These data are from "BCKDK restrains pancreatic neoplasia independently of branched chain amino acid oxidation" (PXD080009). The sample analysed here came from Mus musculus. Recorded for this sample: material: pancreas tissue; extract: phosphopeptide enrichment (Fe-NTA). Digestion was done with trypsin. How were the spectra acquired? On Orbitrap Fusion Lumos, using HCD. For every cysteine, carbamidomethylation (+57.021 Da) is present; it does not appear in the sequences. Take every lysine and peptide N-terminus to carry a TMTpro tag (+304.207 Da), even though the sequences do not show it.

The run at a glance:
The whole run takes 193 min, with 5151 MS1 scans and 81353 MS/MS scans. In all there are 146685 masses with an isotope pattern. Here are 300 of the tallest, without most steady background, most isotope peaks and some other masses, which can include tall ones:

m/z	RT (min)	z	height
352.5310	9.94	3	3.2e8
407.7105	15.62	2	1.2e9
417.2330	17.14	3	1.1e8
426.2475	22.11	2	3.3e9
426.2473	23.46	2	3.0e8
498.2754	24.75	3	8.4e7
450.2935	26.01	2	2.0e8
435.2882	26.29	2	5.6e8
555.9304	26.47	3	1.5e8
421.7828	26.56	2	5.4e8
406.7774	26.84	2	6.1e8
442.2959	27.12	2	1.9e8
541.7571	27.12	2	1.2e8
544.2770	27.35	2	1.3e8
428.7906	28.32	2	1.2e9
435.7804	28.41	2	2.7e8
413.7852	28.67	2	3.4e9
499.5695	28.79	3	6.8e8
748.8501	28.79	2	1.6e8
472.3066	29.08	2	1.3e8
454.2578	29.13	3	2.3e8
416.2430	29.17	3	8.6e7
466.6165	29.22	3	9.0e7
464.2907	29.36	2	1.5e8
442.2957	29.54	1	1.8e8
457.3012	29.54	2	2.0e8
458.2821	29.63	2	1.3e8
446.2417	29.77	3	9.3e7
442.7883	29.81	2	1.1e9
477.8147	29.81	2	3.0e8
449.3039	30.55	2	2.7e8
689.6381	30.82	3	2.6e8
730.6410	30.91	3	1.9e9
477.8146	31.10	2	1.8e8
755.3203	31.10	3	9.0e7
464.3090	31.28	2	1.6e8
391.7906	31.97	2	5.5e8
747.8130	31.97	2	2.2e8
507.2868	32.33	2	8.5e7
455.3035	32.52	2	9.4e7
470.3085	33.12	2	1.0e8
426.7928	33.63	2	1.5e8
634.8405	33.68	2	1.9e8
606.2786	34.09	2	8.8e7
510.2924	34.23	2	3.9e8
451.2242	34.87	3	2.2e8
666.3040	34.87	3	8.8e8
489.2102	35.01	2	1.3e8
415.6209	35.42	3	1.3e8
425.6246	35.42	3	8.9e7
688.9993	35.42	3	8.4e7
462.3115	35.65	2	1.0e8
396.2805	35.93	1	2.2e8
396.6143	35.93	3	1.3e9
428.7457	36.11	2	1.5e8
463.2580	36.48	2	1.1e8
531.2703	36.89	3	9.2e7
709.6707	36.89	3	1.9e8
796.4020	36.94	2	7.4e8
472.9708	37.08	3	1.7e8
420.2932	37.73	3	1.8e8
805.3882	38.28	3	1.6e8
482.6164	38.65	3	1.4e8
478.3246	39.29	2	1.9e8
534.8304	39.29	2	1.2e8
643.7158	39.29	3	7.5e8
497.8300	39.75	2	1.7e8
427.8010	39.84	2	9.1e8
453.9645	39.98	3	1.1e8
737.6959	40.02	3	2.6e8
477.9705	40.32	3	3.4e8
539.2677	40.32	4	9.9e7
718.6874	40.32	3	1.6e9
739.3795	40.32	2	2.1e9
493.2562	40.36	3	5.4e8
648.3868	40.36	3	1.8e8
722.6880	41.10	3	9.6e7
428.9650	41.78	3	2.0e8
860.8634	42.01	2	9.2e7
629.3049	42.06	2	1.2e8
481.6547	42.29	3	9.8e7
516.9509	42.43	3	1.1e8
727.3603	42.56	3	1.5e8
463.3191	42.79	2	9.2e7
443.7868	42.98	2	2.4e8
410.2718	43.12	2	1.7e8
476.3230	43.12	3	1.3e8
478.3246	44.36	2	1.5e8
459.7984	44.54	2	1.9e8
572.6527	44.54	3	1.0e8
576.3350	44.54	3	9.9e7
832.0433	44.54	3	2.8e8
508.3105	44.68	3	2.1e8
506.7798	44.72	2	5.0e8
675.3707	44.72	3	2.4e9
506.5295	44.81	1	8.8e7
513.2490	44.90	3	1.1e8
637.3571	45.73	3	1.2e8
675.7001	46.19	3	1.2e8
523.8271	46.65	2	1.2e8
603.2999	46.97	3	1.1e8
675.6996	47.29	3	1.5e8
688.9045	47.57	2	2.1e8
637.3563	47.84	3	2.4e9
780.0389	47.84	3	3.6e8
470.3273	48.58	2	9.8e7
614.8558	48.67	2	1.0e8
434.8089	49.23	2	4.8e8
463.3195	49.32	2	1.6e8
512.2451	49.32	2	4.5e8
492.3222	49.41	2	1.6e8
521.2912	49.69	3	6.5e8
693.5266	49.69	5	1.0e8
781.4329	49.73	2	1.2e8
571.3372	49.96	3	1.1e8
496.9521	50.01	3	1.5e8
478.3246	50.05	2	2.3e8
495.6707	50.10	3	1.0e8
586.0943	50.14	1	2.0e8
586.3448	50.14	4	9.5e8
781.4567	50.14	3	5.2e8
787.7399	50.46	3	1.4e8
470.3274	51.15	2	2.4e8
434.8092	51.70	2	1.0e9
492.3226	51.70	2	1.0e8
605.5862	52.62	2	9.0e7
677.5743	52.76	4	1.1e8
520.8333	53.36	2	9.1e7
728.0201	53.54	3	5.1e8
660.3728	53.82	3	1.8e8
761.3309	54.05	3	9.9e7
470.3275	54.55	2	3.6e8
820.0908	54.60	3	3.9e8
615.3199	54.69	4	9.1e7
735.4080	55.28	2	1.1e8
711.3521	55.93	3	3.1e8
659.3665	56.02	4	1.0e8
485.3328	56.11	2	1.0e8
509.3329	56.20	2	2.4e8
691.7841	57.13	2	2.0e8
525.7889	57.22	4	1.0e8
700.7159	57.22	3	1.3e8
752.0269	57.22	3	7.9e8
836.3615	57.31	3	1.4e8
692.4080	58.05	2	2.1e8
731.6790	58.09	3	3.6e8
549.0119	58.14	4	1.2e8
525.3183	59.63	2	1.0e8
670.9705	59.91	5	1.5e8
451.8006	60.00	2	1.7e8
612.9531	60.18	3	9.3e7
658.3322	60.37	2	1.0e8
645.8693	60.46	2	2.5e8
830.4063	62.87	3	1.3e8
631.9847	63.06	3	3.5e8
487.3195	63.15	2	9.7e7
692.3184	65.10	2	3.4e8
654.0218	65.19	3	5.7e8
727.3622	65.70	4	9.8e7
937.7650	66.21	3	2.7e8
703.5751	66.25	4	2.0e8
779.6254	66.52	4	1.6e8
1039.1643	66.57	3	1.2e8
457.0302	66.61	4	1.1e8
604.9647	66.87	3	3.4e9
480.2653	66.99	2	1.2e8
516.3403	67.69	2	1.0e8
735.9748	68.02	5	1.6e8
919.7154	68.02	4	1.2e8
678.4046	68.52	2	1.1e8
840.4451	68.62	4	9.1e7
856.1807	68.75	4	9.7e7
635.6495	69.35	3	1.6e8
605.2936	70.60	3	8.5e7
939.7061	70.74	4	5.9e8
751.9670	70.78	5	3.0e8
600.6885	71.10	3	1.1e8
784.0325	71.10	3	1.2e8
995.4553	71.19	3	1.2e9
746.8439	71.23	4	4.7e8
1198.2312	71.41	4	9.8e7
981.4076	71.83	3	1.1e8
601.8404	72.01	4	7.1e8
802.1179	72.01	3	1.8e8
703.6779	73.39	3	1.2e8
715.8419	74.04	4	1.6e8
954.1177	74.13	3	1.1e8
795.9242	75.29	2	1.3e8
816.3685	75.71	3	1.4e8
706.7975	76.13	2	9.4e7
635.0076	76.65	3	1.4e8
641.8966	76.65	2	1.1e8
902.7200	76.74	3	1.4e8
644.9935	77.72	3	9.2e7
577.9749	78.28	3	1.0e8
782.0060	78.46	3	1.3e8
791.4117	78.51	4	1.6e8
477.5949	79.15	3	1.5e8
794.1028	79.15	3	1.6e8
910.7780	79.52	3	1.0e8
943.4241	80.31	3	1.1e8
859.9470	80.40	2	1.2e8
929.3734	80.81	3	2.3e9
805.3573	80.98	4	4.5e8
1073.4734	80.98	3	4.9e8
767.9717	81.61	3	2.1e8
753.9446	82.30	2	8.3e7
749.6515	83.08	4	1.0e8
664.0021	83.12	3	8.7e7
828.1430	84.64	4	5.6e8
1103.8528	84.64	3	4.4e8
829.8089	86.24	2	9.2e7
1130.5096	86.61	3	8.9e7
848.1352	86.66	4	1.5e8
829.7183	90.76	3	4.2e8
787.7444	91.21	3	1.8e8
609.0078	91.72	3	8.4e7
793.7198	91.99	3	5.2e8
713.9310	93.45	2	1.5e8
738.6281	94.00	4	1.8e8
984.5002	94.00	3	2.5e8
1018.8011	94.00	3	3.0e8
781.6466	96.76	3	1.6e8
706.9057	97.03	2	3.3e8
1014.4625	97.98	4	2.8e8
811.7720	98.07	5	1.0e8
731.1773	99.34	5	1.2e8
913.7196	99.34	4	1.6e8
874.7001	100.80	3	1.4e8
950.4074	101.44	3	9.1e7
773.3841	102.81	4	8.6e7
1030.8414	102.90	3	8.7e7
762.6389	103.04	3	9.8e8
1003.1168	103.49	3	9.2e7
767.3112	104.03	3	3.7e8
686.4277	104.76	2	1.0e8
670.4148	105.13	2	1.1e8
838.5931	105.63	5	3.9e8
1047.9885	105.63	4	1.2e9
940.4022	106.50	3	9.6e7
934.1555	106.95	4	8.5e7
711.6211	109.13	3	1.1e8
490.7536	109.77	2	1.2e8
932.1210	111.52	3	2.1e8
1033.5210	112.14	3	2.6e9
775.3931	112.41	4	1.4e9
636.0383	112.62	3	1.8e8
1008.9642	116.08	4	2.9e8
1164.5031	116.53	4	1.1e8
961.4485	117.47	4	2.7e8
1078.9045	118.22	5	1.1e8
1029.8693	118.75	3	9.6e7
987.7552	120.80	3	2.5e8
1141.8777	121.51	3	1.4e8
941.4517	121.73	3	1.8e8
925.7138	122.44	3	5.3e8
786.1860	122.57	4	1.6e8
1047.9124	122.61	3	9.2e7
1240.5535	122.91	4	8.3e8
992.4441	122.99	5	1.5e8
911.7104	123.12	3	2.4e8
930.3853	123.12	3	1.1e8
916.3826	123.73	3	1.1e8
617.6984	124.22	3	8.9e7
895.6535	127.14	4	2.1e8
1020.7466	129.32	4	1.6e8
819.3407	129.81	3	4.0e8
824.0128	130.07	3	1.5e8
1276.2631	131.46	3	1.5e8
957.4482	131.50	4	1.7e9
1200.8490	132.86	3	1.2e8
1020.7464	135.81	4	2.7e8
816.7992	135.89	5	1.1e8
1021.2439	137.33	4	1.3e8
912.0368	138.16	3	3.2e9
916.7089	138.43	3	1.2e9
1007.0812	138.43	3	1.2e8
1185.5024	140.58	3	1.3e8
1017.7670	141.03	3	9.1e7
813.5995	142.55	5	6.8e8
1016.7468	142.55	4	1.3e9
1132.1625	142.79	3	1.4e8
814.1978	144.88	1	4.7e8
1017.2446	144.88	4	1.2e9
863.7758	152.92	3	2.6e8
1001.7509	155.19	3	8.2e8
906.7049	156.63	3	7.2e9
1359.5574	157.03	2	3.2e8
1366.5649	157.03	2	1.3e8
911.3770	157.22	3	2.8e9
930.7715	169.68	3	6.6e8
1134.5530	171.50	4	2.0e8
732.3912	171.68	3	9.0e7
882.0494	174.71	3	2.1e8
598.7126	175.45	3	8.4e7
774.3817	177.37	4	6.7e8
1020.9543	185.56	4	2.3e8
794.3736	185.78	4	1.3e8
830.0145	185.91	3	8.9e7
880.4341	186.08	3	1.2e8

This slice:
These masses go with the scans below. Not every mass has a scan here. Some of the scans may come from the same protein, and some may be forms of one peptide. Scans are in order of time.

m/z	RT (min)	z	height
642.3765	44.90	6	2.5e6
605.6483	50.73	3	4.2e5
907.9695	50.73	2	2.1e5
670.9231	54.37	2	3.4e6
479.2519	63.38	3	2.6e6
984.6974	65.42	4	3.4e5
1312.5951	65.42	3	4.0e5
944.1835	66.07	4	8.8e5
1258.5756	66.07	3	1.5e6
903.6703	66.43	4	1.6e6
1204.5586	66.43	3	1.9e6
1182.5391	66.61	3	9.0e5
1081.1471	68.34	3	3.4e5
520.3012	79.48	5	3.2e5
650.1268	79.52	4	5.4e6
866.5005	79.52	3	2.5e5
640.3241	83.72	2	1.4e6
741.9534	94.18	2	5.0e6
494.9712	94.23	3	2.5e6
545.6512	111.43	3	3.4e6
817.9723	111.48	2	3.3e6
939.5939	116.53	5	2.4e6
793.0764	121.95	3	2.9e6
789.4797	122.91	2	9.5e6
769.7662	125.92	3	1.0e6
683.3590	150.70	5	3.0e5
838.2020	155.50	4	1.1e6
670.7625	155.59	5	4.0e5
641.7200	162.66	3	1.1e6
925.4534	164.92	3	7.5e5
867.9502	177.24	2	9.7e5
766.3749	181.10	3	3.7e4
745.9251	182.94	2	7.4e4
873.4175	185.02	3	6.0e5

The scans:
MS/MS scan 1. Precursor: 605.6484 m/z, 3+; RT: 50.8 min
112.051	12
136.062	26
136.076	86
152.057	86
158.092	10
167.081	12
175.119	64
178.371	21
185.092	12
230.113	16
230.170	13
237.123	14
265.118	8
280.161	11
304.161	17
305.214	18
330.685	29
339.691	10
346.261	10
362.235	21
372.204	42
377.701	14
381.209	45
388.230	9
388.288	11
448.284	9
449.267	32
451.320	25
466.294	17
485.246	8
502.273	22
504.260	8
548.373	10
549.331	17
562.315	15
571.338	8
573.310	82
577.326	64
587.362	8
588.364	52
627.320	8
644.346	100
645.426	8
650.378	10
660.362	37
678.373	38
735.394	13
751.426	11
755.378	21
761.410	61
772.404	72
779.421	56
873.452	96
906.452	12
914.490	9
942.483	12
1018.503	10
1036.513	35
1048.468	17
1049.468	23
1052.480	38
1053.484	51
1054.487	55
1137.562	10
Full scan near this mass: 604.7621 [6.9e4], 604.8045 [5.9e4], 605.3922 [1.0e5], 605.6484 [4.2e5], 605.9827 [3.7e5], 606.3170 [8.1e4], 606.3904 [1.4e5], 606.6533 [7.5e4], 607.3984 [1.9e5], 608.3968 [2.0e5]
Fragment annotation: y1 +R at 175.119, y3 +NV at 388.230, y4 +N at 502.273, y5 +A at 573.310, y6 +A at 644.346, y7 +Q at 772.404, y8 +T at 873.452, y9 +Y at 1036.513, y10 +T at 1137.562, b1 +G at 362.235, b2 +S at 449.267, b3 +Q at 577.326, b4 +T at 678.373, b5 +T at 779.421, b6 +Y at 942.483, y1-17 at 158.092, y4-17 at 485.246, y6-17 at 627.320, y7-17 at 755.378, y9-18 at 1018.503, b4-18 at 660.362, b5-18 at 761.410, a3 at 549.331, a4 at 650.378, a5 at 751.426, a6 at 914.490, int. QT at 230.113, int. TY-28 at 237.123, int. TY at 265.118, immonium Y at 136.076, tag ion at 305.214
Matches:
1. GSQTTYTQAANNVR [0.99]

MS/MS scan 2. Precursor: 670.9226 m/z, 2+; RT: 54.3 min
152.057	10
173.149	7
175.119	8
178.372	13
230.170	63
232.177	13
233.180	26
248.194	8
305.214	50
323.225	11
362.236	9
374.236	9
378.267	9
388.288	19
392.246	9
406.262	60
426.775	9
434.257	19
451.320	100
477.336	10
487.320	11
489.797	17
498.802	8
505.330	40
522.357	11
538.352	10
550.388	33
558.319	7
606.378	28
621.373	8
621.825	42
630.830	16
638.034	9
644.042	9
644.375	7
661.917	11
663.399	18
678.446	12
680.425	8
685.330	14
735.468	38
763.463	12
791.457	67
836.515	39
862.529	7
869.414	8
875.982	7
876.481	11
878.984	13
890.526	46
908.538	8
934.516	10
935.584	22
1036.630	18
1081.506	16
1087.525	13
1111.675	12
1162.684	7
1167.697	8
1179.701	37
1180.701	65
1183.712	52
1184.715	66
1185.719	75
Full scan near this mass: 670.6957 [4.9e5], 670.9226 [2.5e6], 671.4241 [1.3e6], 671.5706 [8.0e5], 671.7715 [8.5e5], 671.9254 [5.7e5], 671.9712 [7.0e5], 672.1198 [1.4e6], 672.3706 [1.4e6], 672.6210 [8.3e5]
Fragment annotation: y1 +K at 451.320, y2 +V at 550.388, y3 +Q at 678.446, y4 +G at 735.468, y5 +T at 836.515, y6 +V at 935.584, b1 +T at 406.262, b2 +V at 505.330, b3 +T at 606.378, b4 +G at 663.399, b5 +Q at 791.457, b6 +V at 890.526, b2-18 at 487.320, a1 at 378.267, a2 at 477.336, a5 at 763.463, a6 at 862.529, p-18(2+) at 661.917, tag ion at 305.214
Matches:
1. TVTGQVK [0.99]

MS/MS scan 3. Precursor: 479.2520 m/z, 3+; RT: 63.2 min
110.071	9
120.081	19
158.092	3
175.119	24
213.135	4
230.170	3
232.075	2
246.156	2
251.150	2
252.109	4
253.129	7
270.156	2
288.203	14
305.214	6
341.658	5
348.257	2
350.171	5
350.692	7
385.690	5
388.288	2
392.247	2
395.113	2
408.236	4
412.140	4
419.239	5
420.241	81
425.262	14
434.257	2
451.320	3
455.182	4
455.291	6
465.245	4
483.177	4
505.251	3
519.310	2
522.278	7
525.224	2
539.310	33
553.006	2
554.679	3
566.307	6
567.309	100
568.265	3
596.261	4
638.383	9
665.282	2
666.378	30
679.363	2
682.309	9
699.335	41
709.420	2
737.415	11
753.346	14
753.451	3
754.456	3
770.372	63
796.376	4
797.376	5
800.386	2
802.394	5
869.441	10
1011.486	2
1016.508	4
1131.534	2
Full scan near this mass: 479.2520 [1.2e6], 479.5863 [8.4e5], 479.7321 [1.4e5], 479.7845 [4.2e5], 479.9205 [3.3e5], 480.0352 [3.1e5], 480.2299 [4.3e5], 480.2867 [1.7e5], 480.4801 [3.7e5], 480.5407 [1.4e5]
Fragment annotation: y1 +R at 175.119, y2 +L at 288.203, y3 +H at 425.262, y3(2+) at 213.135, y4 +N at 539.310, y4(2+) at 270.156, y5 +C at 699.335, y5(2+) at 350.171, y6 +A at 770.372, y6(2+) at 385.690, y7 +V at 869.441, y8 +F at 1016.508, b1 +D at 420.241, b2 +F at 567.309, b3 +V at 666.378, b4 +A at 737.415, b6 +CN at 1011.486, y1-17 at 158.092, y3-17 at 408.236, y4-17 at 522.278, y5-17 at 682.309, y5-17(2+) at 341.658, y6-17 at 753.346, a1 at 392.247, a3 at 638.383, a4 at 709.420, int. AC at 232.075, int. HL at 251.150, int. NH at 252.109, int. CNH at 412.140, int. ACNH at 483.177, int. CNHL at 525.224, immonium H at 110.071, immonium F at 120.081, tag ion at 305.214
Matches:
1. DFVACNHLR [0.99]

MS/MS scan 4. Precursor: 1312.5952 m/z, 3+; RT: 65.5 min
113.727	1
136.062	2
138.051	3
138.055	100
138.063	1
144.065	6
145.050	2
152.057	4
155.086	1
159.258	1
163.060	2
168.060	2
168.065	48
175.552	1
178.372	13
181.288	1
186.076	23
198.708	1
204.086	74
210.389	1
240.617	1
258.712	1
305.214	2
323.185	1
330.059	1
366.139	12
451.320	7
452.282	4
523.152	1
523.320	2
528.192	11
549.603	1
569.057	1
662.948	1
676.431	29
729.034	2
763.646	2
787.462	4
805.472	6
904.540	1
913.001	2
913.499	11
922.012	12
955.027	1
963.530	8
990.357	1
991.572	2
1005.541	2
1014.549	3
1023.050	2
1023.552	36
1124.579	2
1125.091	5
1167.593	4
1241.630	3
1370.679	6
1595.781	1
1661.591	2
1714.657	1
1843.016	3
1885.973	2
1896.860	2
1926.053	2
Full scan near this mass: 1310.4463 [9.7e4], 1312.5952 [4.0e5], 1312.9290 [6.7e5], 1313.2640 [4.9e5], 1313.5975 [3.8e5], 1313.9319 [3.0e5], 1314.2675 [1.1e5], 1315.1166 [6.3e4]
Fragment annotation: y1 +K at 451.320, y3 +PQ at 676.431, y4 +E at 805.472, y5 +V at 904.540, y6 +S at 991.572, b1 +F at 452.282, b2 +A at 523.320, b8 at 1167.593, y4-18 at 787.462, oxonium HexNAc fragment at 138.055, oxonium HexNAc fragment at 144.065, oxonium HexNAc-2H2O at 168.065, oxonium HexNAc-H2O at 186.076, oxonium HexNAc at 204.086, oxonium HexHexNAc at 366.139, oxonium Hex2HexNAc at 528.192, Y0(2+) at 922.012, Y1(2+) at 1023.552, Y2(2+) at 1125.091, Y0 at 1843.016, tag ion at 305.214
Matches:
1. FANNTSVEPQK carrying about 2093 Da of N-glycan of unsettled composition [0.90]

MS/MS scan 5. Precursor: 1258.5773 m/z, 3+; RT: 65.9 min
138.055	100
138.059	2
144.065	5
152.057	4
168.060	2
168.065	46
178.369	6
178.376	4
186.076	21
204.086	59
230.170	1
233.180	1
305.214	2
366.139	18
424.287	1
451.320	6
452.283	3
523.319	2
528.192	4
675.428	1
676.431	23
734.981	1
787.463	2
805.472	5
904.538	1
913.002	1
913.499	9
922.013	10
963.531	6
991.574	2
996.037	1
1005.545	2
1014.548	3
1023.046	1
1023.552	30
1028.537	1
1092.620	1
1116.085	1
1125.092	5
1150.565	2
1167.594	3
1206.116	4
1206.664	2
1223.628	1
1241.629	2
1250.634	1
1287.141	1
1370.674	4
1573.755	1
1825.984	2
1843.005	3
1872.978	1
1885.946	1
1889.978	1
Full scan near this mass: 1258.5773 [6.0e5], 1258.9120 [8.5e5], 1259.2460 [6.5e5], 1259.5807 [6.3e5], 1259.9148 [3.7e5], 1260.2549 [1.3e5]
Fragment annotation: y1 +K at 451.320, y3 +PQ at 676.431, y4 +E at 805.472, y5 +V at 904.538, y6 +S at 991.574, y7 +T at 1092.620, y8 +N at 1206.664, b1 +F at 452.283, b2 +A at 523.319, b8 at 1167.594, y4-18 at 787.463, b8-17 at 1150.565, a1 at 424.287, oxonium HexNAc fragment at 138.055, oxonium HexNAc fragment at 144.065, oxonium HexNAc-2H2O at 168.065, oxonium HexNAc-H2O at 186.076, oxonium HexNAc at 204.086, oxonium HexHexNAc at 366.139, oxonium Hex2HexNAc at 528.192, Y0(2+) at 922.013, Y1(2+) at 1023.552, Y2(2+) at 1125.092, Y3(2+) at 1206.116, Y4(2+) at 1287.141, Y0 at 1843.005, tag ion at 305.214
Matches:
1. FANNTSVEPQK, glycosylated (about 1931 Da of glycan, composition uncertain) [0.90]

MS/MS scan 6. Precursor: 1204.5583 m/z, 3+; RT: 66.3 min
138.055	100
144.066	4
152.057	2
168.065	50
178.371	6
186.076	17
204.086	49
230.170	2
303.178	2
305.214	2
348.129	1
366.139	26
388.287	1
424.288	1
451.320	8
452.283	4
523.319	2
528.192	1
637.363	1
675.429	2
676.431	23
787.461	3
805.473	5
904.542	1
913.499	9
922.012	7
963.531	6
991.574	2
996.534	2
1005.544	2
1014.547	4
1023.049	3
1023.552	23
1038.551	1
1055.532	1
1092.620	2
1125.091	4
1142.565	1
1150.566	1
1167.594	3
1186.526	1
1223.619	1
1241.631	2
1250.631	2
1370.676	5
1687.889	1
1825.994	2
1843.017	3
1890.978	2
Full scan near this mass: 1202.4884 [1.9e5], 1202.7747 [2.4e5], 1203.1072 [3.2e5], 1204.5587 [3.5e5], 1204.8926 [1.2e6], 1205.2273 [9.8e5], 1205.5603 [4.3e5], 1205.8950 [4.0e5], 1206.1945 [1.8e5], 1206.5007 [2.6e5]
Fragment annotation: y1 +K at 451.320, y3 +PQ at 676.431, y4 +E at 805.473, y5 +V at 904.542, y6 +S at 991.574, y7 +T at 1092.620, b1 +F at 452.283, b2 +A at 523.319, b3 +N at 637.363, b7 at 1038.551, b8 +E at 1167.594, y4-18 at 787.461, b8-17 at 1150.566, a1 at 424.288, oxonium HexNAc fragment at 138.055, oxonium HexNAc fragment at 144.066, oxonium HexNAc-2H2O at 168.065, oxonium HexNAc-H2O at 186.076, oxonium HexNAc at 204.086, oxonium HexHexNAc at 366.139, oxonium Hex2HexNAc at 528.192, Y0(2+) at 922.012, Y1(2+) at 1023.552, Y2(2+) at 1125.091, Y0 at 1843.017, tag ion at 305.214
Matches:
1. FANNTSVEPQK, glycosylated (about 1769 Da of glycan, composition uncertain) [0.90]

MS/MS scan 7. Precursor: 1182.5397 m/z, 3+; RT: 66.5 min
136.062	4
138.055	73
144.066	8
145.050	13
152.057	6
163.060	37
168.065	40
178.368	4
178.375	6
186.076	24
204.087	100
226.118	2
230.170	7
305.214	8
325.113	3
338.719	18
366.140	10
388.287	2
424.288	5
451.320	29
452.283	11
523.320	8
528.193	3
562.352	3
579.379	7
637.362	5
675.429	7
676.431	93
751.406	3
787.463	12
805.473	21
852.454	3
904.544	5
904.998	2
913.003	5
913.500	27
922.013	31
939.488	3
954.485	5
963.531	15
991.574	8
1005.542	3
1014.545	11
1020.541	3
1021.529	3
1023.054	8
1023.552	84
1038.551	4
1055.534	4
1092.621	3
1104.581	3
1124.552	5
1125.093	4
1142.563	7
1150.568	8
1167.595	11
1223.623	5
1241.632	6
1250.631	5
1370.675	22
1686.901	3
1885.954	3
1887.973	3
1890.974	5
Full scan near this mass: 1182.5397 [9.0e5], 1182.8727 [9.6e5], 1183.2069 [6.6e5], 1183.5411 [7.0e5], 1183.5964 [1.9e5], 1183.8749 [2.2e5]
Fragment annotation: y1 +K at 451.320, y2 +Q at 579.379, y3 +P at 676.431, y3(2+) at 338.719, y4 +E at 805.473, y5 +V at 904.544, y6 +S at 991.574, y7 +T at 1092.621, b1 +F at 452.283, b2 +A at 523.320, b3 +N at 637.362, b4 +N at 751.406, b5 +T at 852.454, b6 +S at 939.488, b7 +V at 1038.551, b8 +E at 1167.595, y2-17 at 562.352, y4-18 at 787.463, b7-18 at 1020.541, b7-17 at 1021.529, b8-17 at 1150.568, a1 at 424.288, oxonium HexNAc fragment at 138.055, oxonium HexNAc fragment at 144.066, oxonium HexNAc-2H2O at 168.065, oxonium HexNAc-H2O at 186.076, oxonium HexNAc at 204.087, oxonium HexHexNAc at 366.140, oxonium Hex2HexNAc at 528.193, Y0(2+) at 922.013, Y1(2+) at 1023.552, Y2(2+) at 1125.093, int. PQ at 226.118, tag ion at 305.214
Matches:
1. FANNTSVEPQK + an N-glycan of composition HexNAc2Hex8 (+1702.581 Da) (site open) [0.90]

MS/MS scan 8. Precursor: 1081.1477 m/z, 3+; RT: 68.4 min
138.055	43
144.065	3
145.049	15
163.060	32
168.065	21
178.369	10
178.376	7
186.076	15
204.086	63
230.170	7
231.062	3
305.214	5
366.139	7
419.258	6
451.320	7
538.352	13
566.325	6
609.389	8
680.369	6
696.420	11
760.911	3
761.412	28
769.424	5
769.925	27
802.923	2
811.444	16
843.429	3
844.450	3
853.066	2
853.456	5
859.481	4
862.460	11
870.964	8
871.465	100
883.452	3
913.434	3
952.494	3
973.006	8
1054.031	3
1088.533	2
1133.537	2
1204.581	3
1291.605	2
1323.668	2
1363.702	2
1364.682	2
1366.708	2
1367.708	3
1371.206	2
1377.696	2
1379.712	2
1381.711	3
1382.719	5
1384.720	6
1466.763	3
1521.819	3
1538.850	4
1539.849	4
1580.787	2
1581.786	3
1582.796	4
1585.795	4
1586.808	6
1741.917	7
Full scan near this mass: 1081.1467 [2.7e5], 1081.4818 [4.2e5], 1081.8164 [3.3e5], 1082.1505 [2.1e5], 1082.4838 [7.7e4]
Fragment annotation: y1 +K at 451.320, y2 +S at 538.352, y3 +A at 609.389, y4 +S at 696.420, y5 +Y at 859.481, b1 +N at 419.258, b2 +F at 566.325, b3 +N at 680.369, b4 +Y at 843.429, b7 +SAS at 1088.533, b5-17 at 913.434, oxonium HexNAc fragment at 138.055, oxonium HexNAc fragment at 144.065, oxonium HexNAc-2H2O at 168.065, oxonium HexNAc-H2O at 186.076, oxonium HexNAc at 204.086, oxonium HexHexNAc at 366.139, Y0(2+) at 769.925, Y1(2+) at 871.465, Y2(2+) at 973.006, Y3(2+) at 1054.031, Y0 at 1538.850, Y1 at 1741.917, tag ion at 305.214, Y0 13C at 1539.849
Matches:
1. NFN(HexNAc2Hex8)YSASK [0.90]

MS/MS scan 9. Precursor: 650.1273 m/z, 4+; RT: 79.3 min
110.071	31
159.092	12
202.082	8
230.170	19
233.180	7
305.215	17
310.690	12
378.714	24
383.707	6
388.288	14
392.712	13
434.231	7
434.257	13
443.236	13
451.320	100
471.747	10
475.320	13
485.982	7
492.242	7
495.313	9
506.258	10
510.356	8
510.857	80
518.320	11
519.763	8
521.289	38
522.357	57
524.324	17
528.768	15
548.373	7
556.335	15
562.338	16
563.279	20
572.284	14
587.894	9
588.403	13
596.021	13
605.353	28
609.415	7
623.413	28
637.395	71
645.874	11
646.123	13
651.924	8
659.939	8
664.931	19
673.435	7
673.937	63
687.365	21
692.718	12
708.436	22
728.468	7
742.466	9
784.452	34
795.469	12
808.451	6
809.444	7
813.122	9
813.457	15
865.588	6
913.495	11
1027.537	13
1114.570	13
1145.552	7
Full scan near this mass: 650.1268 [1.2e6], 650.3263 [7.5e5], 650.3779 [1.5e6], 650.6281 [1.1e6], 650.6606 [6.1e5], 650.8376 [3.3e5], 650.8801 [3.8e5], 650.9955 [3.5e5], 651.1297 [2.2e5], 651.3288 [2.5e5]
Fragment annotation: y1 +K at 451.320, y2 +A at 522.357, y4 +FD at 784.452, y5 +E at 913.495, y6 +N at 1027.537, y7 +S at 1114.570, b2 +GI at 475.320, b3 +I at 588.403, b4(2+) +K at 510.857, b6(2+) +PG at 587.894, b7(2+) +A at 623.413, b8(2+) +T at 673.937, b9(2+) +H at 742.466, b9(3+) at 495.313, b10(3+) +S at 524.324, b11(3+) +N at 562.338, b12(3+) +E at 605.353, b14(3+) +FD at 692.718, b8-18(2+) at 664.931, p-17(4+) at 645.874, int. SN at 202.082, immonium H at 110.071, tag ion at 305.215, p-17(4+) 13C at 646.123
Matches:
1. GIIKPGATHSNEFDAK [0.99]

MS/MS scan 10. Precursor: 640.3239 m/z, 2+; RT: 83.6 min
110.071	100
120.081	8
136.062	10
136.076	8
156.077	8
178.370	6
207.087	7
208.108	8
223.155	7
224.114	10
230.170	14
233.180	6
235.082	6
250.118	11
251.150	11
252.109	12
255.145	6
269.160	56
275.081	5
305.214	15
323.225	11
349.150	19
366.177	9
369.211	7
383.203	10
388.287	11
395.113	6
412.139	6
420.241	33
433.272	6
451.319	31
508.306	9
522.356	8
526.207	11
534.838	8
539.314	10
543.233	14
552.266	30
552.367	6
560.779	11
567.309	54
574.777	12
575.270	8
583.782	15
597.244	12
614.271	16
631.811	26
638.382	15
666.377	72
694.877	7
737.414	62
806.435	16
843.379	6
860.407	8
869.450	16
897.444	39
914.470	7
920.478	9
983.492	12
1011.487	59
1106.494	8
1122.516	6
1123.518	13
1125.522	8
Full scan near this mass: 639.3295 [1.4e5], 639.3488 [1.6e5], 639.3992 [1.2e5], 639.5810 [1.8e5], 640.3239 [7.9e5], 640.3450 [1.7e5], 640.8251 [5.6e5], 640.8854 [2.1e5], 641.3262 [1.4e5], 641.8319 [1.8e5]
Compared with scan 3, the neutral mass is about 156.10 Da lighter. Recurring here: that scan's b1, b2, b3, b4 and b6. Moved by the same mass: that scan's y3 to 269.160 (y2 here), y4 to 383.203 (y3 here), y5 to 543.233 (y4 here), y6 to 614.271 (y5 here), y8 to 860.407 (y7 here).
Fragment annotation: y2 +HL at 269.160, y3 +N at 383.203, y4 +C at 543.233, y5 +A at 614.271, y7 +FV at 860.407, b1 +D at 420.241, b2 +F at 567.309, b3 +V at 666.377, b4 +A at 737.414, b5 +C at 897.444, b6 +N at 1011.487, b7(2+) +H at 574.777, y2-18 at 251.150, y3-17 at 366.177, y4-17 at 526.207, y5-17 at 597.244, y7-17 at 843.379, a2 at 539.314, a3 at 638.382, a5 at 869.450, a6 at 983.492, p-17(2+) at 631.811, int. NH-28 at 224.114, int. NH at 252.109, int. CN at 275.081, int. CNH at 412.139, immonium H at 110.071, immonium F at 120.081, tag ion at 305.214
Matches:
1. DFVACNHL [0.99]

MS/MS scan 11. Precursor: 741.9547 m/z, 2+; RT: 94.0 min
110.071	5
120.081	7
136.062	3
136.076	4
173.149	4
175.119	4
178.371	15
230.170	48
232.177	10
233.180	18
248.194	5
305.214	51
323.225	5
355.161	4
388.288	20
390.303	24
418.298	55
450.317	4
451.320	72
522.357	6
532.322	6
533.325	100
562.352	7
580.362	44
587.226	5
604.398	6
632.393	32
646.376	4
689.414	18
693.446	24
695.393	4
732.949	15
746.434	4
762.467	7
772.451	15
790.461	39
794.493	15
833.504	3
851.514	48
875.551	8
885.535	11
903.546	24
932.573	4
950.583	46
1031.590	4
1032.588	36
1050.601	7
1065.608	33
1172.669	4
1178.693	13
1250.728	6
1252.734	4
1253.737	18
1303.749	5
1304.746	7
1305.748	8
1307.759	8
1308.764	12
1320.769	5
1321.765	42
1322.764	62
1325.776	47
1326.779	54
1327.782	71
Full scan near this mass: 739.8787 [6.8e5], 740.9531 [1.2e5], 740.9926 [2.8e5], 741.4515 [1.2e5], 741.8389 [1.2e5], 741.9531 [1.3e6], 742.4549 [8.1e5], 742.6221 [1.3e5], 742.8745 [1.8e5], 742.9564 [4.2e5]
Fragment annotation: y1 +K at 451.320, y2 +E at 580.362, y3 +I at 693.446, y4 +T at 794.493, y5 +G at 851.514, y6 +V at 950.583, y7 +D at 1065.608, b1 +L at 418.298, b2 +D at 533.325, b3 +V at 632.393, b4 +G at 689.414, b5 +T at 790.461, b6 +I at 903.546, b7 +E at 1032.588, y2-18 at 562.352, y5-18 at 833.504, y6-18 at 932.573, b5-18 at 772.451, b6-18 at 885.535, a1 at 390.303, a3 at 604.398, a5 at 762.467, a6 at 875.551, p-18(2+) at 732.949, tag ion at 305.214
Matches:
1. LDVGTIEK [0.99]

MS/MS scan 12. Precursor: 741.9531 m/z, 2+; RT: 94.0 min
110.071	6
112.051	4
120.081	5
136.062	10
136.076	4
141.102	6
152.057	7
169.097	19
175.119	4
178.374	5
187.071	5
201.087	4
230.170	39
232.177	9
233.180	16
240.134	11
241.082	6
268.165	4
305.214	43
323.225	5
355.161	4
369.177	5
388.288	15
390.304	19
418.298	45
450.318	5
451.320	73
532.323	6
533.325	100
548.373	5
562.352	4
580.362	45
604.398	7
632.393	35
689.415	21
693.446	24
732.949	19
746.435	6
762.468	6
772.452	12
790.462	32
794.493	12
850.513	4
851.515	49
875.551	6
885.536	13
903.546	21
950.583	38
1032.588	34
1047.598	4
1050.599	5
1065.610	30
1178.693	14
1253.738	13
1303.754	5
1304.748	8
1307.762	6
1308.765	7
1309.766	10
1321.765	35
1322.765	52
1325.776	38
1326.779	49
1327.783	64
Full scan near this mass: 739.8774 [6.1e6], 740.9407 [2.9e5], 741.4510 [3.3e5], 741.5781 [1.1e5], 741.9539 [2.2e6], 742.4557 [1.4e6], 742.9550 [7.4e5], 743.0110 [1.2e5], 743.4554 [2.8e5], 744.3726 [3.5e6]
The same precursor as scan 11 and at about the same time. Shared peaks include scan 11's b7, y1, y2, y3, y4, y5, y6 and y7.
Fragment annotation: y1 +K at 451.320, y2 +E at 580.362, y3 +I at 693.446, y4 +T at 794.493, y5 +G at 851.515, y6 +V at 950.583, y7 +D at 1065.610, b1 +L at 418.298, b2 +D at 533.325, b3 +V at 632.393, b4 +G at 689.415, b5 +T at 790.462, b6 +I at 903.546, b7 +E at 1032.588, y2-18 at 562.352, y7-18 at 1047.598, b5-18 at 772.452, b6-18 at 885.536, a1 at 390.304, a3 at 604.398, a5 at 762.468, a6 at 875.551, p-18(2+) at 732.949, tag ion at 305.214
Matches:
1. LDVGTIEK [0.99]

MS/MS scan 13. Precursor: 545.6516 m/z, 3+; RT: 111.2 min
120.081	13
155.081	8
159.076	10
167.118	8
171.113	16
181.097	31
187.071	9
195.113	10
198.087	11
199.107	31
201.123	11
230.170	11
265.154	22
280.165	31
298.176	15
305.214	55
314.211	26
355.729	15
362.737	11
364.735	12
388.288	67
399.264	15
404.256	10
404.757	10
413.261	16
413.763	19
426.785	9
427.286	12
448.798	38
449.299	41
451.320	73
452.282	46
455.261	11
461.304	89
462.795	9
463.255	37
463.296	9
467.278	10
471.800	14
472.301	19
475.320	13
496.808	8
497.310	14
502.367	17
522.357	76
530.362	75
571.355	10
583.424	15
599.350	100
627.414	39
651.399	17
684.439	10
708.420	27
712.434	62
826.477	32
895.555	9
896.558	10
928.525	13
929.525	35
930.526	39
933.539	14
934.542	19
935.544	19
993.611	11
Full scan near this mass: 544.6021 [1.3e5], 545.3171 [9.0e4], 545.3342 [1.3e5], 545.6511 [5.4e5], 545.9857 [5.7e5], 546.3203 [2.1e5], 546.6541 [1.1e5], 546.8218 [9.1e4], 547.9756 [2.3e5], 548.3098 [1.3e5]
Fragment annotation: y1 +K at 451.320, y2 +A at 522.357, y3 +E at 651.399, y4 +G at 708.420, b1 +F at 452.282, b2 +F at 599.350, b3 +L at 712.434, b4 +N at 826.477, a2 at 571.355, a3 at 684.439, immonium F at 120.081, tag ion at 305.214
Matches:
1. FFLNTGEAK [0.99]

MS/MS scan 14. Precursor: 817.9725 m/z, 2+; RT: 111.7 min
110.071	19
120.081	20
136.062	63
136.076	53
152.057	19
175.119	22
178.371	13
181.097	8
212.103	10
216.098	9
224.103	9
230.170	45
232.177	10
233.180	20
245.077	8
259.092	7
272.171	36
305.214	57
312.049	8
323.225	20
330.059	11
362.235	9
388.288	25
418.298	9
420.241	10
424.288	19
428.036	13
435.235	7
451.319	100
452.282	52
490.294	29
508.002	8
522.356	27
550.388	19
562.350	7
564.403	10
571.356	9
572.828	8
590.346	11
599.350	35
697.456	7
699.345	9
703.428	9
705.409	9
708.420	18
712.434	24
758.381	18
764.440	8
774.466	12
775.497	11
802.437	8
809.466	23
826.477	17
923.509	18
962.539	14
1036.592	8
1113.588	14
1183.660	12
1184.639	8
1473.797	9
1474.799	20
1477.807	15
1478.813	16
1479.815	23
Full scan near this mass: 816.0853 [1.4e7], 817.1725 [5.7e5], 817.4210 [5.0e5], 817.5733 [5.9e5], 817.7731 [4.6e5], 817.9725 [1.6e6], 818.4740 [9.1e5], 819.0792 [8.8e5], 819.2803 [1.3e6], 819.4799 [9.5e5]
Same neutral mass as scan 13, in a different charge state. The peaks in common include that scan's b1, b2, b3, b4, y1, y2 and y4.
Fragment annotation: y1 +K at 451.319, y2 +A at 522.356, y4 +GE at 708.420, y5 +T at 809.466, y6 +N at 923.509, y7 +L at 1036.592, y8 +F at 1183.660, b1 +F at 452.282, b2 +F at 599.350, b3 +L at 712.434, b4 +N at 826.477, b7 +TGE at 1113.588, a1 at 424.288, a2 at 571.356, immonium F at 120.081, tag ion at 305.214
Matches:
1. FFLNTGEAK [0.99]

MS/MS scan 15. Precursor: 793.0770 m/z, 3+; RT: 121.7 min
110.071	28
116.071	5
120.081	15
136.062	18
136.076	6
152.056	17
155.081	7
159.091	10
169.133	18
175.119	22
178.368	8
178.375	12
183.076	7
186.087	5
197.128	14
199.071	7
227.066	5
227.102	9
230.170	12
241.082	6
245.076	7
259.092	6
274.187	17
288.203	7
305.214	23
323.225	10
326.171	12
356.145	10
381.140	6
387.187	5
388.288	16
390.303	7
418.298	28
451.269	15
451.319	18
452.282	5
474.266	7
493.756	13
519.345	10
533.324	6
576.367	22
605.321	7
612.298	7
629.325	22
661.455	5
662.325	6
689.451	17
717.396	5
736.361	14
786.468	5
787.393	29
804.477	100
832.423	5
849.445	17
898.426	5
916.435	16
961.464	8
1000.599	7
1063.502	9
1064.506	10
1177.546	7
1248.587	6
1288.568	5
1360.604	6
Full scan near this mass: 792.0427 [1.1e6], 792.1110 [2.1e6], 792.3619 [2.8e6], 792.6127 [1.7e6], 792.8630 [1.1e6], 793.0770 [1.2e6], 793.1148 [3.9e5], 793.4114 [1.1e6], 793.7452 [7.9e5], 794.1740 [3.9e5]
Fragment annotation: y1 +R at 175.119, y2 +V at 274.187, y5 +PEE at 629.325, y7 +GT at 787.393, y8 +E at 916.435, y9 +F at 1063.502, y10 +N at 1177.546, y11 +A at 1248.587, b1 +I at 418.298, b2 +T at 519.345, b3 +G at 576.367, b4 +L at 689.451, b5 +D at 804.477, b7 +PV at 1000.599, y5-17 at 612.298, y8-18 at 898.426, y12-17 at 1360.604, b5-18 at 786.468, a1 at 390.303, a4 at 661.455, int. PV-28 at 169.133, int. AN at 186.087, int. PV at 197.128, int. PE at 227.102, int. EE-18 at 241.082, int. EE at 259.092, int. LDP at 326.171, int. PEE at 356.145, int. TGLD at 387.187, immonium F at 120.081, tag ion at 305.214, y9 13C at 1064.506
Matches:
1. ITGLDPVEANFEGTPEEVR [0.99]

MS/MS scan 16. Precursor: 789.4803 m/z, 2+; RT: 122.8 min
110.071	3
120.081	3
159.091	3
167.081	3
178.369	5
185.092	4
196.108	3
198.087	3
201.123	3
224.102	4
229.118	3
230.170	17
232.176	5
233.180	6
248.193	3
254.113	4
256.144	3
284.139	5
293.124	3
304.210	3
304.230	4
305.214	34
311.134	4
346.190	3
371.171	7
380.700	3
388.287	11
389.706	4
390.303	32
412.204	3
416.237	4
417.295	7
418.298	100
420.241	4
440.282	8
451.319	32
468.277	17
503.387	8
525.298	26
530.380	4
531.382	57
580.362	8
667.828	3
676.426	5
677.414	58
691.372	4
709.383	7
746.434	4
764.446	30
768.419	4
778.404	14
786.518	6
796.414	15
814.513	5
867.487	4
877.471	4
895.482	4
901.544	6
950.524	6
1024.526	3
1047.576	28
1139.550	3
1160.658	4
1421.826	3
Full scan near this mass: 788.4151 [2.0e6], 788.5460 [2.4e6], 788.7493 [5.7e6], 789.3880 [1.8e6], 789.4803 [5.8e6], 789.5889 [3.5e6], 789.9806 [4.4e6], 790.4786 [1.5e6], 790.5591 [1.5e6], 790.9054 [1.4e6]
Fragment annotation: y1 +K at 451.319, y2 +E at 580.362, y3 +P at 677.414, y4 +S at 764.446, y5 +W at 950.524, y6 +P at 1047.576, y7 +L at 1160.658, b1 +L at 418.298, b2 +L at 531.382, b4 +PW at 814.513, b5 +S at 901.544, y4-18 at 746.434, a1 at 390.303, a2 at 503.387, a4 at 786.518, int. SP-18 at 167.081, int. SP at 185.092, int. PW-28 at 256.144, int. PW at 284.139, int. PWS at 371.171, immonium W at 159.091, tag ion at 305.214
Matches:
1. LLPWSPEK [0.99]

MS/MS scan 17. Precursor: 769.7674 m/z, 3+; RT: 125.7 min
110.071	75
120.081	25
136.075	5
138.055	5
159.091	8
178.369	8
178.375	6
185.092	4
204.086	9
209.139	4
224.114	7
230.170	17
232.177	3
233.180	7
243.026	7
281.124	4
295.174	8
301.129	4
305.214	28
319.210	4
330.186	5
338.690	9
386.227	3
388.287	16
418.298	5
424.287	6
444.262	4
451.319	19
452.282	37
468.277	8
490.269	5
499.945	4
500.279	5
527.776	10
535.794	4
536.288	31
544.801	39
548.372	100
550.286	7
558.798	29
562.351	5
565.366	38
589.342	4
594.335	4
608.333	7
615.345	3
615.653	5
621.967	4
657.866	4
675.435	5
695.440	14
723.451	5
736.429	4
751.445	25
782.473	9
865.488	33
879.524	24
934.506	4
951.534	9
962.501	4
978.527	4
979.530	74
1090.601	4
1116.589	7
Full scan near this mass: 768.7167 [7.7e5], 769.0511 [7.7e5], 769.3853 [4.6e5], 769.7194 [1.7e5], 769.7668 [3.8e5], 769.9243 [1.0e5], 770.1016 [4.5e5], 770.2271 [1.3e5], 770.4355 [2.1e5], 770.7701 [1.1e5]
Fragment annotation: y1 +K at 451.319, y2 +P at 548.372, y3 +F at 695.440, y4 +S at 782.473, y5 +P at 879.524, b1 +F at 452.282, b2 +L at 565.366, b3 +W at 751.445, b4 +N at 865.488, b5 +N at 979.530, b6 +H at 1116.589, b6(2+) at 558.798, b7(2+) +V at 608.333, b8(2+) +V at 657.866, b5-17 at 962.501, b6-17(2+) at 550.286, a1 at 424.287, a3 at 723.451, a5 at 951.534, int. PS at 185.092, int. WN at 301.129, immonium H at 110.071, immonium F at 120.081, immonium W at 159.091, tag ion at 305.214
Matches:
1. FLWNNHVVNPSFPK [0.99]

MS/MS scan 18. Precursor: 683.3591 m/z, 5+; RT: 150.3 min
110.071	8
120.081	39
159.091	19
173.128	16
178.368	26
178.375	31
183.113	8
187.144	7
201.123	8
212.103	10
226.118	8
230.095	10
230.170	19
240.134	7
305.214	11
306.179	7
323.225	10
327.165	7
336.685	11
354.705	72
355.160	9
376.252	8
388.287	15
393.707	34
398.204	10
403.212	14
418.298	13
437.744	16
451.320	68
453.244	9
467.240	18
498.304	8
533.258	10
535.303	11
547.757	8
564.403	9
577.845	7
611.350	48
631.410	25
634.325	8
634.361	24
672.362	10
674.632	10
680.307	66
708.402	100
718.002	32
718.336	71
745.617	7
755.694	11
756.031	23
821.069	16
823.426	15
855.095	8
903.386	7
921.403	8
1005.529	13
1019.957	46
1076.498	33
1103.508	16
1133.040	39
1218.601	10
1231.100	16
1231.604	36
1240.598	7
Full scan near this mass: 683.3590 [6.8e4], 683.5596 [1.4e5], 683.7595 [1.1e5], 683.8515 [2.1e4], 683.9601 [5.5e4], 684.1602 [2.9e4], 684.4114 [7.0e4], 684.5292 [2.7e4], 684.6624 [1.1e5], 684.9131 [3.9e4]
Fragment annotation: y1 +K at 451.320, y2 +C at 611.350, y2(2+) at 306.179, y3 +P at 708.402, y3(2+) at 354.705, b2 +TE at 535.303, b3 +H at 672.362, b3(2+) at 336.685, b4(2+) +N at 393.707, b5(2+) +F at 467.240, b14(2+) at 1019.957, b14(3+) at 680.307, b15(2+) +I at 1076.498, b15(3+) at 718.002, b16(2+) +L at 1133.040, b16(3+) at 755.694, b18-18(2+) at 1231.100, b18-17(2+) at 1231.604, int. TV-28 at 173.128, int. TV-18 at 183.113, int. TV at 201.123, immonium H at 110.071, immonium F at 120.081, tag ion at 305.214, b15(3+) 13C at 718.336, b16(3+) 13C at 756.031
Matches:
1. TEHNFCSEETVREDILLTLLPCK [0.90]

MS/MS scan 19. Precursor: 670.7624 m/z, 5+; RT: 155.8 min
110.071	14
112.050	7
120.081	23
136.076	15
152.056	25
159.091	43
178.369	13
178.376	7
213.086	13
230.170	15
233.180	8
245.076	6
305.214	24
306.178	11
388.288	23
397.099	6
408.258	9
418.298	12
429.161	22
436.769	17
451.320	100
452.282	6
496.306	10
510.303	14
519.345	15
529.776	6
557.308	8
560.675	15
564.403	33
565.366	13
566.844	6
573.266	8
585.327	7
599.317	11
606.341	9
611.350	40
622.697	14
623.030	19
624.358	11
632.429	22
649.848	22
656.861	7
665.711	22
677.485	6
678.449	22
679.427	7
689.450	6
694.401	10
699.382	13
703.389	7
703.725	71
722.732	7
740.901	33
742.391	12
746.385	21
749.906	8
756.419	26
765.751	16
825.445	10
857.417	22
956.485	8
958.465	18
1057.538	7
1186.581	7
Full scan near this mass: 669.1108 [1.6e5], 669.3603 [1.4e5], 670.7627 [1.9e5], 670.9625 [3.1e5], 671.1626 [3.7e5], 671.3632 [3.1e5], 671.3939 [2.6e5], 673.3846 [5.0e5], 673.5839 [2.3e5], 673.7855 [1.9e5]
Fragment annotation: y1 +K at 451.320, y2 +C at 611.350, y2(2+) at 306.178, y3 +M at 742.391, y4 +D at 857.417, y5 +V at 956.485, b1 +F at 452.282, b2 +I at 565.366, b3 +I at 678.449, b4(2+) +H at 408.258, b5(2+) +G at 436.769, b6(2+) +F at 510.303, b7(2+) +I at 566.844, b8(2+) +D at 624.358, b9(3+) +K at 560.675, b11(3+) +GE at 622.697, b12(3+) +E at 665.711, b13(3+) +N at 703.725, b14(3+) +W at 765.751, immonium H at 110.071, immonium F at 120.081, immonium W at 159.091, tag ion at 305.214, b11(3+) 13C at 623.030
Matches:
1. FIIHGFIDKGEENWVVDMCK [0.99]

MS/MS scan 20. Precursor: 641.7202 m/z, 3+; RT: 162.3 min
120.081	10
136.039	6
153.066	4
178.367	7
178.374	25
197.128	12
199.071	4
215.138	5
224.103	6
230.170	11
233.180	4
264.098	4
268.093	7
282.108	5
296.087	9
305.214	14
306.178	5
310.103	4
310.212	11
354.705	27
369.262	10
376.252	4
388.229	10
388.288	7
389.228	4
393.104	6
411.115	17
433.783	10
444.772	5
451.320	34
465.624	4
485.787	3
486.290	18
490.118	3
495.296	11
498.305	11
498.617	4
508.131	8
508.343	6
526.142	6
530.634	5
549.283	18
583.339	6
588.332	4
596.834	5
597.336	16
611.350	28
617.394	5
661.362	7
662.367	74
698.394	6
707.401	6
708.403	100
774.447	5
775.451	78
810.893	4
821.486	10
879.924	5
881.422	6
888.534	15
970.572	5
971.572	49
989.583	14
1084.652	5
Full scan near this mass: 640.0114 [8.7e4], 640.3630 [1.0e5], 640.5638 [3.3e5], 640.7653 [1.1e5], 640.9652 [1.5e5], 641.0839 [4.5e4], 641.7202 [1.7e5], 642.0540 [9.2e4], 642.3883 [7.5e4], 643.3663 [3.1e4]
Relative to scan 18, the neutral mass is about 1489.62 Da lighter. Recurring here: scan 18's y1, y2, y2(2+), y3 and y3(2+).
Fragment annotation: y1 +K at 451.320, y2 +C at 611.350, y2(2+) at 306.178, y3 +P at 708.403, y3(2+) at 354.705, y4 +L at 821.486, b2 +ED at 549.283, b3 +I at 662.367, b4 +L at 775.451, b5 +L at 888.534, b6 +T at 989.583, b6-18 at 971.572, b7-18 at 1084.652, int. LT-18 at 197.128, int. LT at 215.138, tag ion at 305.214
Matches:
1. EDILLTLLPCK [0.99]

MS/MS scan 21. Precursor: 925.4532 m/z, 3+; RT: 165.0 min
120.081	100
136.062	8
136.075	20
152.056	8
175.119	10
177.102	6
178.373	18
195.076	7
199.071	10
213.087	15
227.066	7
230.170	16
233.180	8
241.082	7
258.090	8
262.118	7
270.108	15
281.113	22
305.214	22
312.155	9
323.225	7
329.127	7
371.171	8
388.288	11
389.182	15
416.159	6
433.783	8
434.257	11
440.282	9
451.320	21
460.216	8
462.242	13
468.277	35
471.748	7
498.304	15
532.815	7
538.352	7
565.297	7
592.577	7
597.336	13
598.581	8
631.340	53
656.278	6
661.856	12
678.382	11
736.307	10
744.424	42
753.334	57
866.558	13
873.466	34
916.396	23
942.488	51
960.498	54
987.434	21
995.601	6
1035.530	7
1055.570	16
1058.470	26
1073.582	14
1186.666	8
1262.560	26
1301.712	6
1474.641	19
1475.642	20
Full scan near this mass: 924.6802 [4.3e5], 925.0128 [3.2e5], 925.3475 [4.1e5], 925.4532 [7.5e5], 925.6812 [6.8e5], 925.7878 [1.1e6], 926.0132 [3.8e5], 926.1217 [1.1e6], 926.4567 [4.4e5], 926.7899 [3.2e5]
Fragment annotation: y1 +R at 175.119, y5 at 656.278, y6 +P at 753.334, y7 +Y at 916.396, y8 +A at 987.434, y9 +A at 1058.470, y11 +GF at 1262.560, y13 +PD at 1474.641, b1 +Y at 468.277, b2 +Y at 631.340, b3 +L at 744.424, b4 +E at 873.466, b5 +S at 960.498, b6 +I at 1073.582, b7 +L at 1186.666, y6-17 at 736.307, b5-18 at 942.488, b6-18 at 1055.570, a1 at 440.282, int. PD at 213.087, int. PC at 258.090, int. PDG at 270.108, int. PCA at 329.127, int. PCAS at 416.159, immonium F at 120.081, immonium Y at 136.075, tag ion at 305.214, y13 13C at 1475.642
Matches:
1. YYLESILNPDGFAAYPCASYR [0.99]

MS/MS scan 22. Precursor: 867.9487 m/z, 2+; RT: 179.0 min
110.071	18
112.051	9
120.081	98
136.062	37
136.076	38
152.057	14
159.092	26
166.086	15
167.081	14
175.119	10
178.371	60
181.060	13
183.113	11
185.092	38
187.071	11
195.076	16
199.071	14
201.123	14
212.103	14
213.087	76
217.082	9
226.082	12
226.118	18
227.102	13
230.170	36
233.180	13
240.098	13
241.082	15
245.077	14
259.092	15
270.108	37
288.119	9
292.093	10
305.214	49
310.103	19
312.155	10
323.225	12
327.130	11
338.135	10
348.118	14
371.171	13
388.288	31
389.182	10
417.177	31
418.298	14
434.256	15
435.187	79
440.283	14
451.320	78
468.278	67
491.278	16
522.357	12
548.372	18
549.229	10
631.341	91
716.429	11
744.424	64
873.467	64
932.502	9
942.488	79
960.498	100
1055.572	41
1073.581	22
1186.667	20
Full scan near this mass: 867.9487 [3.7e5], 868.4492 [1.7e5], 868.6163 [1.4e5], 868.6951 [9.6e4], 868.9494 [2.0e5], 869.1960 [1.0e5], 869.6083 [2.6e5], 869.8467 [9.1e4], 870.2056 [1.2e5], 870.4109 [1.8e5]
Against scan 21, the neutral mass is about 1039.45 Da lighter. Shared peaks include that scan's b1, b2, b3, b4, b5, b6 and b7. Moved by the same mass: scan 21's y13 to 435.187 (y4 here).
Fragment annotation: y1 +F at 166.086, y3 +DG at 338.135, y4 +P at 435.187, y5 +N at 549.229, b1 +Y at 468.278, b2 +Y at 631.341, b3 +L at 744.424, b4 +E at 873.467, b5 +S at 960.498, b6 +I at 1073.581, b7 +L at 1186.667, y4-18 at 417.177, b5-18 at 942.488, b6-18 at 1055.572, a1 at 440.283, a3 at 716.429, a5 at 932.502, int. SI-18 at 183.113, int. PD-28 at 185.092, int. ES-18 at 199.071, int. SI at 201.123, int. NP at 212.103, int. PD at 213.087, int. ES at 217.082, int. PDG at 270.108, int. NPD at 327.130, immonium F at 120.081, immonium Y at 136.076, tag ion at 305.214
Matches:
1. YYLESILNPDGF [0.99]

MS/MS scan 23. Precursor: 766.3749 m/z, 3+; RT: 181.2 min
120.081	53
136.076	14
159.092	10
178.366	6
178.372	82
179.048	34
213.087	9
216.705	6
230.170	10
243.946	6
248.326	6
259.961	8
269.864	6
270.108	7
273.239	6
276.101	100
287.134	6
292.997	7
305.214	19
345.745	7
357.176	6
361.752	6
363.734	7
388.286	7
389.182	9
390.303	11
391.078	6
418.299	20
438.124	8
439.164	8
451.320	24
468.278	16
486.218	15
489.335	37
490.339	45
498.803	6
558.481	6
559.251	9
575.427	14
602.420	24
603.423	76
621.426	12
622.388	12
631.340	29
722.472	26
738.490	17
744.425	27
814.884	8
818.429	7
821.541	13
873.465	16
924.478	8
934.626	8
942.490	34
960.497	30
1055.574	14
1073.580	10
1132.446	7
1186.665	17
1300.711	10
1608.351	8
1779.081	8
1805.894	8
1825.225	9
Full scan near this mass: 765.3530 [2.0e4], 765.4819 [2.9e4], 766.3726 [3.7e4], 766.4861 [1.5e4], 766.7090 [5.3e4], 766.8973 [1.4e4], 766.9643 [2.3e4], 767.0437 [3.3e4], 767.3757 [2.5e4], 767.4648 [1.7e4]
Against scan 21, this peptide measures about 477.23 Da lighter. Shared peaks include that scan's b1, b2, b3, b4, b5, b6 and b7. Moved by the same mass: scan 21's y5 to 179.048 (y1 here), y6 to 276.101 (y2 here), y7 to 439.164 (y3 here).
Fragment annotation: y1 +C at 179.048, y2 +P at 276.101, y3 +Y at 439.164, b1 +Y at 468.278, b2 +Y at 631.340, b3 +L at 744.425, b4 +E at 873.465, b5 +S at 960.497, b6 +I at 1073.580, b7 +L at 1186.665, b8 +N at 1300.711, b5-18 at 942.490, b6-18 at 1055.574, int. PDG at 270.108, int. PDGFAA at 559.251, immonium F at 120.081, immonium Y at 136.076, tag ion at 305.214
Matches:
1. YYLESILNPDGFAAYPC [0.99]

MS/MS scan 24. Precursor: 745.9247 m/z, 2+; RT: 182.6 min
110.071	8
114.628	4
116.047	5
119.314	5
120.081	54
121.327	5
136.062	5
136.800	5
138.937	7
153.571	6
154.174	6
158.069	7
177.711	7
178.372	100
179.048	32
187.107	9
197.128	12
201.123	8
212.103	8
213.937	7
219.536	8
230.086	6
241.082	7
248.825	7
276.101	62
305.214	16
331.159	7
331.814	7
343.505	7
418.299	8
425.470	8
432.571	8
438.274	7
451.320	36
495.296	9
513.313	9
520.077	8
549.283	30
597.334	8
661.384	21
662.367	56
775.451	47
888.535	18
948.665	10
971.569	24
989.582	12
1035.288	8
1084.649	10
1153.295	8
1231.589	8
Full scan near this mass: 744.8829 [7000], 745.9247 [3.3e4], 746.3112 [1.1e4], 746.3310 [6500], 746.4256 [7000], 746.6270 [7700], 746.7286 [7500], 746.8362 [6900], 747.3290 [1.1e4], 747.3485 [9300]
Against scan 20, this peptide measures about 432.30 Da lighter. Shared peaks include that scan's b2, b3, b4, b5 and b6. Moved by the same mass: scan 20's y2 to 179.048 (y1 here), y3 to 276.101 (y2 here).
Fragment annotation: y1 +C at 179.048, y2 +P at 276.101, b2 +ED at 549.283, b3 +I at 662.367, b4 +L at 775.451, b5 +L at 888.535, b6 +T at 989.582, b6-18 at 971.569, b7-18 at 1084.649, tag ion at 305.214
Matches:
1. EDILLTLLPC [0.99]

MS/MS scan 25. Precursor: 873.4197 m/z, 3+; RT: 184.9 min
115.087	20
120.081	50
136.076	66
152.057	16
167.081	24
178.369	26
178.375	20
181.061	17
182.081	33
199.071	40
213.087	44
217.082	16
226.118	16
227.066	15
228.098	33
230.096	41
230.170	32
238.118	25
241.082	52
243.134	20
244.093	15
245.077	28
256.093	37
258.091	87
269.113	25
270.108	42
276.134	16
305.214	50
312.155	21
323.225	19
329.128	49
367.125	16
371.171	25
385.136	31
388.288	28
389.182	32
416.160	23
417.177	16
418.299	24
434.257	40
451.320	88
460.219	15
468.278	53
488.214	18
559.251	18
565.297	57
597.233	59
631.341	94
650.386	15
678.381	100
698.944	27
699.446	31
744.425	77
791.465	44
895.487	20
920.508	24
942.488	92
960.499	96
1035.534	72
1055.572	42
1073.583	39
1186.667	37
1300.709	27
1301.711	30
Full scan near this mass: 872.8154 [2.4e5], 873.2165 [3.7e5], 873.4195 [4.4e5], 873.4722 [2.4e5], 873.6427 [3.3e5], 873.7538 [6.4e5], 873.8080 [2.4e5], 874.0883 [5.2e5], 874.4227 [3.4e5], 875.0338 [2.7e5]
Relative to scan 21, this peptide measures about 156.10 Da lighter. The peaks in common include that scan's b1, b2, b3, b5, b6 and b7. Moved by the same mass: that scan's y6 to 597.233 (y5 here).
Fragment annotation: y1 +Y at 182.081, y2 +S at 269.113, y5 +PCA at 597.233, b1 +Y at 468.278, b2 +Y at 631.341, b3 +L at 744.425, b5 +ES at 960.499, b6 +I at 1073.583, b7 +L at 1186.667, b8 +N at 1300.709, b5-18 at 942.488, b6-18 at 1055.572, int. PDG at 270.108, int. GFA at 276.134, int. PCA at 329.128, int. PCAS at 416.160, int. PDGF at 417.177, int. PDGFA at 488.214, int. PDGFAA at 559.251, immonium F at 120.081, immonium Y at 136.076, tag ion at 305.214, b8 13C at 1301.711
Matches:
1. YYLESILNPDGFAAYPCASY [0.99]

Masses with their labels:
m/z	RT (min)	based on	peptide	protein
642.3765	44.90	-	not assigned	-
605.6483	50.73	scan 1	GSQTTYTQAANNVR	Pnliprp1
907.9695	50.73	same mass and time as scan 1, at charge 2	GSQTTYTQAANNVR	Pnliprp1
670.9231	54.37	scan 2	TVTGQVK	Pnliprp1
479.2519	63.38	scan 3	DFVACNHLR	Pnliprp1
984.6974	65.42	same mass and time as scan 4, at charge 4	FANNTSVEPQK plus an N-glycan near 2093 Da; its composition is open	Pnliprp1
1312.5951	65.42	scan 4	FANNTSVEPQK plus an N-glycan near 2093 Da; its composition is open	Pnliprp1
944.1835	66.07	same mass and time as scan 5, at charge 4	FANNTSVEPQK with an N-glycan of about 1931 Da, composition not settled	Pnliprp1
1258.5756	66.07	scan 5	FANNTSVEPQK with an N-glycan of about 1931 Da, composition not settled	Pnliprp1
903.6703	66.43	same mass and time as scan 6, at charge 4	FANNTSVEPQK carrying about 1769 Da of N-glycan of unsettled composition	Pnliprp1
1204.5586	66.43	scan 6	FANNTSVEPQK plus an N-glycan near 1769 Da; its composition is open	Pnliprp1
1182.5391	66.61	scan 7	FANNTSVEPQK with an N-glycan of composition HexNAc2Hex8 (+1702.581 Da) (unlocalised)	Pnliprp1
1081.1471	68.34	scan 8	NFN(HexNAc2Hex8)YSASK	Pnliprp1
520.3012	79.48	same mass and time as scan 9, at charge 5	GIIKPGATHSNEFDAK	Pnliprp1
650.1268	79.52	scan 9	GIIKPGATHSNEFDAK	Pnliprp1
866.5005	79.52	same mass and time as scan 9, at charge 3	GIIKPGATHSNEFDAK	Pnliprp1
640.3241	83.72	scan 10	DFVACNHL	Pnliprp1
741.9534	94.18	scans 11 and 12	LDVGTIEK	Pnliprp1
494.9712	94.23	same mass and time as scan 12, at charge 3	LDVGTIEK	Pnliprp1
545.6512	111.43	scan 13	FFLNTGEAK	Pnliprp1
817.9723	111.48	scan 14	FFLNTGEAK	Pnliprp1
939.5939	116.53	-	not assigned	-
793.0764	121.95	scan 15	ITGLDPVEANFEGTPEEVR	Pnliprp1
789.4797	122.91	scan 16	LLPWSPEK	Pnliprp1
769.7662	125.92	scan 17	FLWNNHVVNPSFPK	Pnliprp1
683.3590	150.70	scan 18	TEHNFCSEETVREDILLTLLPCK	Pnliprp1
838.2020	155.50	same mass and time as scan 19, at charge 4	FIIHGFIDKGEENWVVDMCK	Pnliprp1
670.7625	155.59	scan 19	FIIHGFIDKGEENWVVDMCK	Pnliprp1
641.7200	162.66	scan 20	EDILLTLLPCK	Pnliprp1
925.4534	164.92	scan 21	YYLESILNPDGFAAYPCASYR	Pnliprp1
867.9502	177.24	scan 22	YYLESILNPDGF	Pnliprp1
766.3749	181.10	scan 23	YYLESILNPDGFAAYPC	Pnliprp1
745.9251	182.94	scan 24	EDILLTLLPC	Pnliprp1
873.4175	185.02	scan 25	YYLESILNPDGFAAYPCASY	Pnliprp1

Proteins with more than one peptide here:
- Scans 1, 2, 3, 4, 5, 6, 7, 8, 9, 10, 11, 12, 13, 14, 15, 16, 17, 18, 19, 20, 21, 22, 23, 24 and 25: 20 peptides of Inactive pancreatic lipase-related protein 1 (Pnliprp1, Q5BKQ4). These scans cover residues 44-51, 91-110, 128-141, 157-164, 190-208, 275-283, 287-307, 332-351, 368-374, 392-415, 418-431 and 446-468 of its 473 residues.